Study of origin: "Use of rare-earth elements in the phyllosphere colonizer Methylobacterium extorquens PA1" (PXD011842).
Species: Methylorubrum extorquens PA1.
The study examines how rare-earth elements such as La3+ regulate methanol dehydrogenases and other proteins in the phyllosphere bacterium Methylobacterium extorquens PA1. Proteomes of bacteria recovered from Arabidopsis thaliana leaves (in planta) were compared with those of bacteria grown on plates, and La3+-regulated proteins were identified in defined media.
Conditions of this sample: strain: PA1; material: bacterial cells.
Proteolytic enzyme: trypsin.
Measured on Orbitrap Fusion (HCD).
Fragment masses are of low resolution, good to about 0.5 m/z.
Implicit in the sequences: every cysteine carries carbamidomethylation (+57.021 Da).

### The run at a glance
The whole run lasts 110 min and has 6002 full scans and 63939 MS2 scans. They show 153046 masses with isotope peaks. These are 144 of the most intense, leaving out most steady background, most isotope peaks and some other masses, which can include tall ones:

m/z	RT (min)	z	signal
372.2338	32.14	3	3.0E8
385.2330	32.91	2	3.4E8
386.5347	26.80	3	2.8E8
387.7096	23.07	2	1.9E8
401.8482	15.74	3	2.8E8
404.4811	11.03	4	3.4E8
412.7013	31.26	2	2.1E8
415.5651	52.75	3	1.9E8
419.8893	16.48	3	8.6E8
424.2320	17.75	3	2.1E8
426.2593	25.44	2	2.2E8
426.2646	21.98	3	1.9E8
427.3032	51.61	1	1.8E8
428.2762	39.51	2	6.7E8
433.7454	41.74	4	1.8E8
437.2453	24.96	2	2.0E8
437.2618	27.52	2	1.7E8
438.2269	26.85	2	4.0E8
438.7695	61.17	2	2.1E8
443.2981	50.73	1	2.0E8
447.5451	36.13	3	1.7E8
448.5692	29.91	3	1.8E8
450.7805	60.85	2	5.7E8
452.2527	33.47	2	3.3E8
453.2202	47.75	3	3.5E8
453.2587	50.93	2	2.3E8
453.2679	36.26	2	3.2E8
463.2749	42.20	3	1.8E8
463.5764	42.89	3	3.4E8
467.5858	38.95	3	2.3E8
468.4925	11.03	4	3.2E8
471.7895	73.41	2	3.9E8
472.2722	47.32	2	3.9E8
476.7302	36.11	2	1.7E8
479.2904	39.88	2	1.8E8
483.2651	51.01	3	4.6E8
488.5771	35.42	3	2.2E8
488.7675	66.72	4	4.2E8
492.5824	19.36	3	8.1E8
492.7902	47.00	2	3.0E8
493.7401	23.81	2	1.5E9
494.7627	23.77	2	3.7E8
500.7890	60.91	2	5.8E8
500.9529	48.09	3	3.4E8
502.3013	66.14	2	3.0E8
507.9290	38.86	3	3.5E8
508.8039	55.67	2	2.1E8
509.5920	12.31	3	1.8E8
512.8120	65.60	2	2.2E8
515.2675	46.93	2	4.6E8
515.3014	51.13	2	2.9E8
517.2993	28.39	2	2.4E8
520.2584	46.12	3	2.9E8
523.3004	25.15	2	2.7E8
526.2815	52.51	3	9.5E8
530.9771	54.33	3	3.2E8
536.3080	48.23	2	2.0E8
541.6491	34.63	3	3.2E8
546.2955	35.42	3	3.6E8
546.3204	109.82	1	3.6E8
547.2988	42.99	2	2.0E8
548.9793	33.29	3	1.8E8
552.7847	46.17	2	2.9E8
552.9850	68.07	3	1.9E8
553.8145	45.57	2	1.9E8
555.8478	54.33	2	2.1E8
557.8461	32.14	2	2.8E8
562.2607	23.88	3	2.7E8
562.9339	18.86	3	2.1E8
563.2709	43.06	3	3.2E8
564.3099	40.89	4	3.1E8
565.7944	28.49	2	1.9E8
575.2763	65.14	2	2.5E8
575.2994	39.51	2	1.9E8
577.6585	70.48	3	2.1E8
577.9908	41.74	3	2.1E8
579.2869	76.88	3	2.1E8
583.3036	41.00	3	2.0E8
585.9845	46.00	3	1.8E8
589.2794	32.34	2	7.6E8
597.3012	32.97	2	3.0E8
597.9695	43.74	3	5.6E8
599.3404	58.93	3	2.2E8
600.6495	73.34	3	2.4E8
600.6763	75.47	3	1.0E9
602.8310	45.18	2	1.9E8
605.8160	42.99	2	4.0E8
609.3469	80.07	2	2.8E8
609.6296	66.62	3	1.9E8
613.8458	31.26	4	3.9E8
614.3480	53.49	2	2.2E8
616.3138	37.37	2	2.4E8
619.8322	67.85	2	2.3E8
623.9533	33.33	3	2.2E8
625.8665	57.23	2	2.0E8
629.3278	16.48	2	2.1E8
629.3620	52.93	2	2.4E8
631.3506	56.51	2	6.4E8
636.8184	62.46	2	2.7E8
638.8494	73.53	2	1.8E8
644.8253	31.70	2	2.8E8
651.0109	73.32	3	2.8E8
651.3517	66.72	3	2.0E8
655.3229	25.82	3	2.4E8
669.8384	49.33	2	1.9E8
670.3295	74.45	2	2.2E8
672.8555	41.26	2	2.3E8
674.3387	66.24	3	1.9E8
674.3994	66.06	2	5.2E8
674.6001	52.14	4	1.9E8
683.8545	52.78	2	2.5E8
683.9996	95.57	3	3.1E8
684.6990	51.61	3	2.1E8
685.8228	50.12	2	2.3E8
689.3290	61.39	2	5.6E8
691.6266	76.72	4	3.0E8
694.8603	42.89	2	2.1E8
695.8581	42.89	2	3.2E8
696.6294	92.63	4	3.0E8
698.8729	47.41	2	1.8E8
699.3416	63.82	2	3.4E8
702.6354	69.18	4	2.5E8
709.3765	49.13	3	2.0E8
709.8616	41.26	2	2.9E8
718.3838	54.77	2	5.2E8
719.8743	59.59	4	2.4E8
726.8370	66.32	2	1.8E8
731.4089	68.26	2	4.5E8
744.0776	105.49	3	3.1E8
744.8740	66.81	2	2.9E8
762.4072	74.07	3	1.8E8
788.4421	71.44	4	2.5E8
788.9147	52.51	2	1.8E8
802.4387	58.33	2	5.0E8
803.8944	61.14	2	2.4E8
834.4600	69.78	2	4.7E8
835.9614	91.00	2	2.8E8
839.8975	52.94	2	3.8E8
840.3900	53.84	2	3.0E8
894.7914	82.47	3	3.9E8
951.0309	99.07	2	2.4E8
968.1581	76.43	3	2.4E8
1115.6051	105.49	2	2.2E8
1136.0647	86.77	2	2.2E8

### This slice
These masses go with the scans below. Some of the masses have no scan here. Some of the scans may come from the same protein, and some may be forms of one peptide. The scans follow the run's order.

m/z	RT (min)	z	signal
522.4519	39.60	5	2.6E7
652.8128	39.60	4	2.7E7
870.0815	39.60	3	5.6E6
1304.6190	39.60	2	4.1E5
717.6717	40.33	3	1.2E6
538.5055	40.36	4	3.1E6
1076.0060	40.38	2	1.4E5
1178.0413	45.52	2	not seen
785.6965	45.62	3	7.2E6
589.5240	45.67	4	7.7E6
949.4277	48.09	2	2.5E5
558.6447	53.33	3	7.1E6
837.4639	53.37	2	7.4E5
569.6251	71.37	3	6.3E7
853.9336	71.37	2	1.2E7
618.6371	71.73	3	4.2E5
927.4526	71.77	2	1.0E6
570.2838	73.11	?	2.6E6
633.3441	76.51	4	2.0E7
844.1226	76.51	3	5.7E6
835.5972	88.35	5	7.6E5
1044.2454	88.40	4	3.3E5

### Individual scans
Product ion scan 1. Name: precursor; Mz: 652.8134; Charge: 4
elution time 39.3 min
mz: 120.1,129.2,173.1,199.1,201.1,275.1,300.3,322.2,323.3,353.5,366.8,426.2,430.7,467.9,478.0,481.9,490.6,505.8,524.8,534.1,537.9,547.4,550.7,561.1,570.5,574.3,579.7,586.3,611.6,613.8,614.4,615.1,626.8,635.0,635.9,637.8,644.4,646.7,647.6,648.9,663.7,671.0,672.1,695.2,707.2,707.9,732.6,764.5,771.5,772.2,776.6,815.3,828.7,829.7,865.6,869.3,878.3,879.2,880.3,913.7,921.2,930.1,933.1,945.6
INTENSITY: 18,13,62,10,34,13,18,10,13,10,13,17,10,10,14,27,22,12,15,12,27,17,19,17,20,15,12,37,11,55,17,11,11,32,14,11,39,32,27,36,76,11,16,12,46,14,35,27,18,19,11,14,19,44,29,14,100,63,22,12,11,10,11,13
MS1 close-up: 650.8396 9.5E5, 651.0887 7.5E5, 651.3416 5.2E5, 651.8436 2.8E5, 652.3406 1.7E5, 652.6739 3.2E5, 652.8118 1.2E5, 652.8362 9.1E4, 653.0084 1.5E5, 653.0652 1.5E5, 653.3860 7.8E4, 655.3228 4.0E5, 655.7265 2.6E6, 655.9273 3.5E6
Peak annotations: 505.8 y9^2 | 570.5 y10^2 | 613.8 y11^2 | 663.7 y12^2 | 707.2 y13^2 | 771.5 y14^2 | 815.3 y15^2 | 865.6 y16^2 | 732.6 b6 | 366.8 b6^2 | 828.7 b15^2 | 945.6 b17^2 | 120.1 immonium F
Leading candidate: PRSDYLFTSESVSEGHPDKVSDR [0.99]

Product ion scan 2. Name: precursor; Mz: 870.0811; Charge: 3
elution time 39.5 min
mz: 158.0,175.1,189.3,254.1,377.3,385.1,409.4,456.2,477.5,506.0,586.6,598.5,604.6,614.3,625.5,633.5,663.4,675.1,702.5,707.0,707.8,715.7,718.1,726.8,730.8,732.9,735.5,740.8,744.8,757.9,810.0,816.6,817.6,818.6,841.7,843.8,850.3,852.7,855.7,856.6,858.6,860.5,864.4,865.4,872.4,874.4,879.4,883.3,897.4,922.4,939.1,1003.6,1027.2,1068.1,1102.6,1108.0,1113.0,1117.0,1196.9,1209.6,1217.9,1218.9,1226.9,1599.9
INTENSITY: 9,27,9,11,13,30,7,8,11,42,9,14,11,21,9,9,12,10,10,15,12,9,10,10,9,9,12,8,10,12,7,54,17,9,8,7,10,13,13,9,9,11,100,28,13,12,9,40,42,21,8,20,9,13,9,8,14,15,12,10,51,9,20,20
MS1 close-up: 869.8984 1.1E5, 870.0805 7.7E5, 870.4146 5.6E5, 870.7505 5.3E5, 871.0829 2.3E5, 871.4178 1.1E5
Peak annotations: 175.1 y1 | 377.3 y3 | 189.3 y3^2 | 604.6 y5 | 816.6 y7 | 477.5 y8^2 | 506.0 y9^2 | 707.0 y13^2 | 939.1 y17^2 | 254.1 b2 | 456.2 b4 | 879.4 b7 | 1196.9 b10 | 735.5 b13^2 | 1117.0 b20^2 | 1217.9 b22^2 | 702.5 y6-NH3 | 633.5 b11-H2O^2 | 864.4 p-H2O^3 | 817.6 y7 13C
Leading candidate: PRSDYLFTSESVSEGHPDKVSDR [0.99]

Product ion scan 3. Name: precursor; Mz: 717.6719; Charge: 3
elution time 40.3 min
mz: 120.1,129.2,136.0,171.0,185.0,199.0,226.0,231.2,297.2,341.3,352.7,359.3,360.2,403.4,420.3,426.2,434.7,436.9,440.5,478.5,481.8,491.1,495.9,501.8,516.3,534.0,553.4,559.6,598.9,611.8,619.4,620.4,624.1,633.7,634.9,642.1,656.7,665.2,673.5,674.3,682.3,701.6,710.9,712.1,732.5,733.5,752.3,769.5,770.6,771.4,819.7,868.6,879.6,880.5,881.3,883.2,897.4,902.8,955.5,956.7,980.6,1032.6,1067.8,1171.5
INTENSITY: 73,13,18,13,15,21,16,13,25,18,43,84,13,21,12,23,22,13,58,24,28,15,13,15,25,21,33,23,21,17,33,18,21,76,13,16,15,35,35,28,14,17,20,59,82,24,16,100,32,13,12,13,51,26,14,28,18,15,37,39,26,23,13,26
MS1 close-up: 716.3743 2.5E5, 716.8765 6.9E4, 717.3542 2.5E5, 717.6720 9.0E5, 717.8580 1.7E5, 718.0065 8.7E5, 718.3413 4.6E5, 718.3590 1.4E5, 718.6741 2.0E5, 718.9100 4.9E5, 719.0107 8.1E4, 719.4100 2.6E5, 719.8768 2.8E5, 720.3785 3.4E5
Peak annotations: 359.3 y3 | 553.4 y5 | 682.3 y6 | 769.5 y7 | 868.6 y8 | 955.5 y9 | 341.3 b3 | 619.4 b5 | 732.5 b6 | 879.6 b7 | 440.5 b7^2 | 980.6 b8 | 491.1 b8^2 | 598.9 b10^2 | 701.6 y13-H2O^2 | 819.7 b15-H2O^2 | 478.5 y9^2 or y4-H2O | 633.7 y17^3 or b11-H2O^2 | 712.1 p-H2O^3 | 120.1 immonium F | 360.2 y3 13C | 733.5 b6 13C | 770.6 y7 13C | 880.5 b7 13C
Leading candidate: PRSDYLFTSESVSEGHPDK [0.99]

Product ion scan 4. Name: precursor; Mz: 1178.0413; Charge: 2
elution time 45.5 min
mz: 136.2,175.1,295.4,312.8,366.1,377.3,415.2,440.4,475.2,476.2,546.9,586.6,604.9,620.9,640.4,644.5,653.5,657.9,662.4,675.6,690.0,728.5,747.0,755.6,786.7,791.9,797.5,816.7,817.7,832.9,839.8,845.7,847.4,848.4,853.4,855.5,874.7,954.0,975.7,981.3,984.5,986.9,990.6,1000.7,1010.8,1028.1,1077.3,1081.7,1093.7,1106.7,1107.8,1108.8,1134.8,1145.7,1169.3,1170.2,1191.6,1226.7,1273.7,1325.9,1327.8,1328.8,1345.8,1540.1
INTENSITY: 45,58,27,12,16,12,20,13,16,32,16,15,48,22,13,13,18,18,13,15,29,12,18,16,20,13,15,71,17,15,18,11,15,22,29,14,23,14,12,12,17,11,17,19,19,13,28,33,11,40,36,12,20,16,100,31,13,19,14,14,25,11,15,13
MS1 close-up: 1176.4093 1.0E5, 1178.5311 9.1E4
Peak annotations: 377.3 y3 | 476.2 y4 | 816.7 y7 | 1010.8 y9 | 1226.7 y11 | 1325.9 y12 | 1077.3 y19^2 | 1134.8 y20^2 | 366.1 b3 | 1345.8 b12 | 604.9 y11-H2O^2 | 1327.8 b12-H2O | 175.1 y1 or a2 | 1169.3 p-H2O^2 | 136.2 immonium Y | 817.7 y7 13C | 1328.8 b12-H2O 13C
Leading candidate: SDYLFTSESVSEGHPDKVSDR [0.99]

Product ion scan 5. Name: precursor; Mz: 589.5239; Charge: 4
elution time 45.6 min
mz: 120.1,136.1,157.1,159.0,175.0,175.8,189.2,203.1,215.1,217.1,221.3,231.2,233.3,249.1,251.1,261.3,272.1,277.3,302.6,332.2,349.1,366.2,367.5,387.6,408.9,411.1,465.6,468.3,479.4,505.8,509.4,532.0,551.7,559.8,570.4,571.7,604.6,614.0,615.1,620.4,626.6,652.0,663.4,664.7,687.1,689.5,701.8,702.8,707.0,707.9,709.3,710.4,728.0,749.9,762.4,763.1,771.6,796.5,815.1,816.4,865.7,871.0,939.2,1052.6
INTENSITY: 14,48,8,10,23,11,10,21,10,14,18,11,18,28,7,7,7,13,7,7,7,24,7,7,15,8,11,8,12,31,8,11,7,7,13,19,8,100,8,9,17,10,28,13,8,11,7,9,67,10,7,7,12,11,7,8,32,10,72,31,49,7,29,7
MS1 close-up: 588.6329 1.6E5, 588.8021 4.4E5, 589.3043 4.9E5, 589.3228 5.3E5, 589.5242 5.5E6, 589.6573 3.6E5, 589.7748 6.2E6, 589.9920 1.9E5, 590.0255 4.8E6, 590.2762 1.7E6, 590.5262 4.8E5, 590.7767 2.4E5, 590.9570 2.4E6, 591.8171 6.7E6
Relative to scan 2, this peptide measures about 253.15 Da lighter. Shared peaks include that scan's y3^2, y5, y7, y9^2, y13^2 and y17^2. Moved by the same mass: that scan's b4 to 203.1 (b2 here).
Peak annotations: 189.2 y3^2 | 604.6 y5 | 816.4 y7 | 408.9 y7^2 | 505.8 y9^2 | 570.4 y10^2 | 614.0 y11^2 | 663.4 y12^2 | 707.0 y13^2 | 771.6 y14^2 | 815.1 y15^2 | 865.7 y16^2 | 939.2 y17^2 | 203.1 b2 | 366.2 b3 | 479.4 b4 | 701.8 b13^2 | 728.0 b20^3 | 157.1 y1-H2O | 272.1 y2-H2O | 709.3 b6-H2O | 796.5 b7-H2O | 175.0 y1 or a2 | 626.6 y17^3 or b5 | 120.1 immonium F | 136.1 immonium Y
Leading candidate: SDYLFTSESVSEGHPDKVSDR [0.99]

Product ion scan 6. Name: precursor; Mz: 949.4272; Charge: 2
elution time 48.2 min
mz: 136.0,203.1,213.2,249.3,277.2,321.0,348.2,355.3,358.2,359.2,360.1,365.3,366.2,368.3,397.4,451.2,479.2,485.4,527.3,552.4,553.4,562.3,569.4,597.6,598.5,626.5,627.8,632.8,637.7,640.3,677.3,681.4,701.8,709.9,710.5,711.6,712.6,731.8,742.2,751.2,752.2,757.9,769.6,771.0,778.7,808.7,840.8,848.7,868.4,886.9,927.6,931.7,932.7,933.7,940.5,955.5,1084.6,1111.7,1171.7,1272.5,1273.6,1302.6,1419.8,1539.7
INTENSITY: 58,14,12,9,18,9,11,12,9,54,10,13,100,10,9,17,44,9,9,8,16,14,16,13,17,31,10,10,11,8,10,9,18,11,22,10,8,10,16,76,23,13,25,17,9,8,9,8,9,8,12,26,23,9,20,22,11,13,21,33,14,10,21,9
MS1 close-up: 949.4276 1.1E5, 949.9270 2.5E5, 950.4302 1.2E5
Against scan 3, this peptide measures about 253.15 Da lighter. Shared peaks include that scan's y3, y5, y7, y8 and y9. Shifted by that mass: that scan's b5 to 366.2 (b3 here), b6 to 479.2 (b4 here), b7 to 626.5 (b5 here).
Peak annotations: 359.2 y3 | 553.4 y5 | 769.6 y7 | 868.4 y8 | 955.5 y9 | 1084.6 y10 | 1171.7 y11 | 1272.5 y12 | 1419.8 y13 | 710.5 y13^2 | 848.7 y15^2 | 203.1 b2 | 366.2 b3 | 479.2 b4 | 626.5 b5 | 1539.7 b14 | 348.2 b3-H2O | 1111.7 b10-H2O | 451.2 a4 | 598.5 a5 | 940.5 p-H2O^2 | 136.0 immonium Y | 360.1 y3 13C | 1273.6 y12 13C
Leading candidate: SDYLFTSESVSEGHPDK [0.99]

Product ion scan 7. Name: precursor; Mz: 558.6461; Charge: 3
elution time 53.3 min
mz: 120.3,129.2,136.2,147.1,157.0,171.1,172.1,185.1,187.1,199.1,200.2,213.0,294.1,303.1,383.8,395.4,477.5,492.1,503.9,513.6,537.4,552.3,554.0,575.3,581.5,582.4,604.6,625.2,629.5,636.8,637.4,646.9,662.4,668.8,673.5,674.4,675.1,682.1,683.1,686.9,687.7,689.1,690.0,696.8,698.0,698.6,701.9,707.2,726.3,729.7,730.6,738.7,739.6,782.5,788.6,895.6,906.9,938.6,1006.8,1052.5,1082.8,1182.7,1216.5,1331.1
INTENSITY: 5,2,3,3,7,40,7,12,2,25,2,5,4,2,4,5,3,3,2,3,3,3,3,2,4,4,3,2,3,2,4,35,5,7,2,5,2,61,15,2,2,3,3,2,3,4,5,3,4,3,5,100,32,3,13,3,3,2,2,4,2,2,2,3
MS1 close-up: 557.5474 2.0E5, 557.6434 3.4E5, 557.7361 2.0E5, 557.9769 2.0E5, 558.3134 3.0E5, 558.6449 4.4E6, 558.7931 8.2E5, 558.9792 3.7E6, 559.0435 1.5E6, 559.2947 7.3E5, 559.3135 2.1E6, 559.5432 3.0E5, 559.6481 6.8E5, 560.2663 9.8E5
Peak annotations: 395.4 y3 | 581.5 y5 | 1006.8 y9 | 503.9 y9^2 | 682.1 y13^2 | 738.7 y14^2 | 199.1 b2 | 129.2 y1-H2O | 171.1 a2 | 120.3 immonium F
Leading candidate: VVIAGEVRGPDSVTFK [0.99]

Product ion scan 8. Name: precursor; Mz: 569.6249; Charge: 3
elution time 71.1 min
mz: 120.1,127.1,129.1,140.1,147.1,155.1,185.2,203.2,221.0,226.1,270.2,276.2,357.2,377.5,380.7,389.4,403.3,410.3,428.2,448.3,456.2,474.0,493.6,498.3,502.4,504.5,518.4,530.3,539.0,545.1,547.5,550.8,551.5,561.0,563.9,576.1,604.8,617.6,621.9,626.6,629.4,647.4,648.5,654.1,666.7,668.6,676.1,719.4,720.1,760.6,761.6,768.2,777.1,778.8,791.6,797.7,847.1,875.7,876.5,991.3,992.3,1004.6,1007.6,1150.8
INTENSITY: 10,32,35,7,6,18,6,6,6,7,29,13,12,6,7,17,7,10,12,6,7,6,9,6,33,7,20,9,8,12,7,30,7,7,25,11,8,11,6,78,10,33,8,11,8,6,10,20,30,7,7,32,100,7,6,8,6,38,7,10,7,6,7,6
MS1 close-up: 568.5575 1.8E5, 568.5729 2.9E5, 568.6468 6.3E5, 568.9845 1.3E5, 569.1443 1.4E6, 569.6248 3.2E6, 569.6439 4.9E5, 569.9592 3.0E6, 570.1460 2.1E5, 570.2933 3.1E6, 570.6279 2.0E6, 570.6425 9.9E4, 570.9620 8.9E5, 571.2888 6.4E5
Peak annotations: 276.2 y2 | 389.4 y3 | 518.4 y4 | 647.4 y5 | 760.6 y6 | 380.7 y6^2 | 875.7 y7 | 502.4 y8^2 | 1150.8 y9 | 576.1 y9^2 | 626.6 y10^2 | 676.1 y11^2 | 719.4 y12^2 | 777.1 y13^2 | 550.8 y14^3 | 155.1 b2 | 270.2 b3 | 357.2 b4 | 456.2 b5 | 629.4 y5-H2O | 493.6 y8-H2O^2 | 617.6 y10-H2O^2 | 127.1 a2 | 563.9 p-H2O^3 | 120.1 immonium F | 648.5 y5 13C | 876.5 y7 13C
Leading candidate: GPDSVTFKDLEELTR [0.99]

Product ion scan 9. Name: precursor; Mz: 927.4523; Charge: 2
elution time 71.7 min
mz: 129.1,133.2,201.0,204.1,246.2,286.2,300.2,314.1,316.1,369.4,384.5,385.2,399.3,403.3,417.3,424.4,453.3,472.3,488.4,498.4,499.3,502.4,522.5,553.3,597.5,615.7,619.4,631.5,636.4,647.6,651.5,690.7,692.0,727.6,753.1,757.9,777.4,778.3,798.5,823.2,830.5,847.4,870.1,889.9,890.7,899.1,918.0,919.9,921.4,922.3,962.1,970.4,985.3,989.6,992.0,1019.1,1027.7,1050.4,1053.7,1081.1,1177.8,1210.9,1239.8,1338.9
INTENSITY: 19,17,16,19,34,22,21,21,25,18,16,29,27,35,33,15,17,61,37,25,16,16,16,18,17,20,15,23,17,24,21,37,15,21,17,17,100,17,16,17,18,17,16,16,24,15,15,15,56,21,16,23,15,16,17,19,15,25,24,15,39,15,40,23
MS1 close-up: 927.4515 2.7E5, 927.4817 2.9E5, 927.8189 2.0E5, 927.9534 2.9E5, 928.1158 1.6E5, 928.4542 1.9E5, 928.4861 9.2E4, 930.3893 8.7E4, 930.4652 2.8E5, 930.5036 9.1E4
Peak annotations: 246.2 y2 | 472.3 y4 | 619.4 y5 | 690.7 y6 | 777.4 y7 | 890.7 y8 | 1053.7 y9 | 1239.8 y11 | 1338.9 y12 | 201.0 b2 | 316.1 b3 | 417.3 b4 | 615.7 b6 | 399.3 b4-H2O | 498.4 b5-H2O | 597.5 b6-H2O | 488.4 a5 | 778.3 y7 13C
Leading candidate: ISDTVVDAYLSAM[Oxidation]PEAR [0.99]

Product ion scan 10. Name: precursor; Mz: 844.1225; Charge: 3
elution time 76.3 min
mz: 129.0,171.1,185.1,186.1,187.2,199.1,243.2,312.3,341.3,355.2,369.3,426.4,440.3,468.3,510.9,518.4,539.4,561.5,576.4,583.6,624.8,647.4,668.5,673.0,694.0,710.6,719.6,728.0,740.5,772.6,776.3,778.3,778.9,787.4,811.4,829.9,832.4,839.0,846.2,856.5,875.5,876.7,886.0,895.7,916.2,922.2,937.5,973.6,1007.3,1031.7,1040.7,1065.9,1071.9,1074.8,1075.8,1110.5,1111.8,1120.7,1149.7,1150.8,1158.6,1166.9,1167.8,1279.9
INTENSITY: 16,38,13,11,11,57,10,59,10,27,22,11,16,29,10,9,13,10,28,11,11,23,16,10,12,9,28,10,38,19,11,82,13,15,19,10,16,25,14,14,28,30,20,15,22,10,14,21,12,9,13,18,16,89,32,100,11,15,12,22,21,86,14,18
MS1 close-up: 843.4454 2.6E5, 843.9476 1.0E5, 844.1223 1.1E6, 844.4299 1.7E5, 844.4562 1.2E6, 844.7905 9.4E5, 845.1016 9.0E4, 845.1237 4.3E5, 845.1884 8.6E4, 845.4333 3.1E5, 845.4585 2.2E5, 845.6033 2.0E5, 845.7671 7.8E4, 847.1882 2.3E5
Compared with scan 8, the neutral mass is about 823.49 Da heavier. Recurring here: scan 8's y4, y5, y7, y9 and y12^2. Shifted by that mass: that scan's b5 to 1279.9 (b13 here).
Peak annotations: 518.4 y4 | 647.4 y5 | 875.5 y7 | 1150.8 y9 | 719.6 y12^2 | 1074.8 y19^2 | 1110.5 y20^2 | 740.5 y20^3 | 1166.9 y21^2 | 778.3 y21^3 | 811.4 y22^3 | 199.1 b2 | 312.3 b3 | 440.3 b5 | 668.5 b7 | 1279.9 b13 | 886.0 b17^2 | 1007.3 b19^2 | 1071.9 b20^2 | 171.1 a2
Leading candidate: VVIAGEVRGPDSVTFKDLEELTR [0.99]

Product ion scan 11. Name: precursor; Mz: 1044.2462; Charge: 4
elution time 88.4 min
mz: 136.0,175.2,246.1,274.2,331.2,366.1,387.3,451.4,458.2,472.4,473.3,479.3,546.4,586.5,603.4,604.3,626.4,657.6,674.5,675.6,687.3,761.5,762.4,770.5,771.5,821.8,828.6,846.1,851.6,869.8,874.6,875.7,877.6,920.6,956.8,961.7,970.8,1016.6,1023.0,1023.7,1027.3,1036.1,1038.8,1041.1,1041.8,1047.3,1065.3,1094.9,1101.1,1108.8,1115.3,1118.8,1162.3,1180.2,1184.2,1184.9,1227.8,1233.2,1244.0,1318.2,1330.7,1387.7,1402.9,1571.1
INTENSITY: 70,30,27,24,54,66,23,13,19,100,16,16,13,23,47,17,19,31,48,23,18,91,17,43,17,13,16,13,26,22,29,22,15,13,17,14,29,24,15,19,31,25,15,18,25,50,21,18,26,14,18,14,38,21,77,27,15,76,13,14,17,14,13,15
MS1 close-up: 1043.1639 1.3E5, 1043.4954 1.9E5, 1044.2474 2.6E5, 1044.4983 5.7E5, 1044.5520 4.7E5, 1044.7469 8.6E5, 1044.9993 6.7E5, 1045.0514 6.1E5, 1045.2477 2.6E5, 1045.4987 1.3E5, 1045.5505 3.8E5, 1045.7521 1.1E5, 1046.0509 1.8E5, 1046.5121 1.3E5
Compared with scan 6, the neutral mass is about 2276.12 Da heavier. Shared peaks include scan 6's b3, b4 and b5.
Peak annotations: 175.2 y1 | 246.1 y2 | 472.4 y4 | 603.4 y5 | 674.5 y6 | 761.5 y7 | 874.6 y8 | 1108.8 y10 | 366.1 b3 | 479.3 b4 | 626.4 b5 | 770.5 b14^2 | 1023.0 b28^3 | 1101.1 b30^3 | 451.4 a4 | 136.0 immonium Y | 473.3 y4 13C | 604.3 y5 13C | 675.6 y6 13C | 762.4 y7 13C
Leading candidate: SDYLFTSESVSEGHPDKVSDRISDTVVDAYLSAMPEAR [0.90]

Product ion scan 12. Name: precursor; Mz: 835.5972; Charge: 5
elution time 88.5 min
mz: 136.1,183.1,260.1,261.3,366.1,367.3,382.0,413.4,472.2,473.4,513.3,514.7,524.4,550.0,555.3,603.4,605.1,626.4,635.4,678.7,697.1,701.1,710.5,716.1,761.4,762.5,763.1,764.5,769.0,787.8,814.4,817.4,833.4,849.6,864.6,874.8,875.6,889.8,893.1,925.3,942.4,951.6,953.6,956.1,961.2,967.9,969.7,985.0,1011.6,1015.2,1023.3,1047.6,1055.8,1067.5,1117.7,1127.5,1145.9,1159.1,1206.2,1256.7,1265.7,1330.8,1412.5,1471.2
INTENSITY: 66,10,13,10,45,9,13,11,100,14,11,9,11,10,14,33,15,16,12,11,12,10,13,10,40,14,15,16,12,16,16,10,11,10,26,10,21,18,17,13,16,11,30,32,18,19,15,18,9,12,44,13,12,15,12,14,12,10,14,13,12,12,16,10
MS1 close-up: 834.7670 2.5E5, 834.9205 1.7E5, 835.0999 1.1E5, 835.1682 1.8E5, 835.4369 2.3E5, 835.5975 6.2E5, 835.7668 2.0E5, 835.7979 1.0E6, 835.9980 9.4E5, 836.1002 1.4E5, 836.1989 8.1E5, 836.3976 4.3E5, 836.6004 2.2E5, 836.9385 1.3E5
Same neutral mass as scan 11, in a different charge state and at about the same time. Shared peaks include that scan's b3, b5, y4, y5 and y7.
Peak annotations: 472.2 y4 | 603.4 y5 | 761.4 y7 | 366.1 b3 | 626.4 b5 | 814.4 b7 | 136.1 immonium Y | 367.3 b3 13C | 473.4 y4 13C | 762.5 y7 13C
Leading candidate: SDYLFTSESVSEGHPDKVSDRISDTVVDAYLSAMPEAR [0.60]

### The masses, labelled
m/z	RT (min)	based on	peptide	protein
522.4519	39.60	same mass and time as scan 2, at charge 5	PRSDYLFTSESVSEGHPDKVSDR	metK
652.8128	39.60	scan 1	PRSDYLFTSESVSEGHPDKVSDR	metK
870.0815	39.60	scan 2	PRSDYLFTSESVSEGHPDKVSDR	metK
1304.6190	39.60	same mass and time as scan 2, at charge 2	PRSDYLFTSESVSEGHPDKVSDR	metK
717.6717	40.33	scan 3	PRSDYLFTSESVSEGHPDK	metK
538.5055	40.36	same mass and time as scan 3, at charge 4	PRSDYLFTSESVSEGHPDK	metK
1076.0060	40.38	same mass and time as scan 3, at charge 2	PRSDYLFTSESVSEGHPDK	metK
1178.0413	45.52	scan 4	SDYLFTSESVSEGHPDKVSDR	metK
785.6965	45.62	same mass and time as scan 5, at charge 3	SDYLFTSESVSEGHPDKVSDR	metK
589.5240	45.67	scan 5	SDYLFTSESVSEGHPDKVSDR	metK
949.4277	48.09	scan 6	SDYLFTSESVSEGHPDK	metK
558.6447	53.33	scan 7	VVIAGEVRGPDSVTFK	metK
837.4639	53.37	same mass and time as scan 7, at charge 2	VVIAGEVRGPDSVTFK	metK
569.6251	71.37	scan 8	GPDSVTFKDLEELTR	metK
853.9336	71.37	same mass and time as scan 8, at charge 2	GPDSVTFKDLEELTR	metK
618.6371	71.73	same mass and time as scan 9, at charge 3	ISDTVVDAYLSAM[Oxidation]PEAR	metK
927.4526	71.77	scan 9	ISDTVVDAYLSAM[Oxidation]PEAR	metK
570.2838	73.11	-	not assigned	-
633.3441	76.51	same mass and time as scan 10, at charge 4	VVIAGEVRGPDSVTFKDLEELTR	metK
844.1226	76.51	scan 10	VVIAGEVRGPDSVTFKDLEELTR	metK
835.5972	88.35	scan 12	SDYLFTSESVSEGHPDKVSDRISDTVVDAYLSAMPEAR (uncertain)	metK, if the peptide is right
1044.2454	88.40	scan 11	SDYLFTSESVSEGHPDKVSDRISDTVVDAYLSAMPEAR	metK

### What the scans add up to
- Scans 1, 2, 3, 4, 5, 6, 7, 8, 9, 10 and 11: 9 peptides of S-adenosylmethionine synthase (metK, A9W731, Methylorubrum extorquens). These scans cover residues 2-41 and 53-75 of its 391 residues. Scan 12 may belong here too.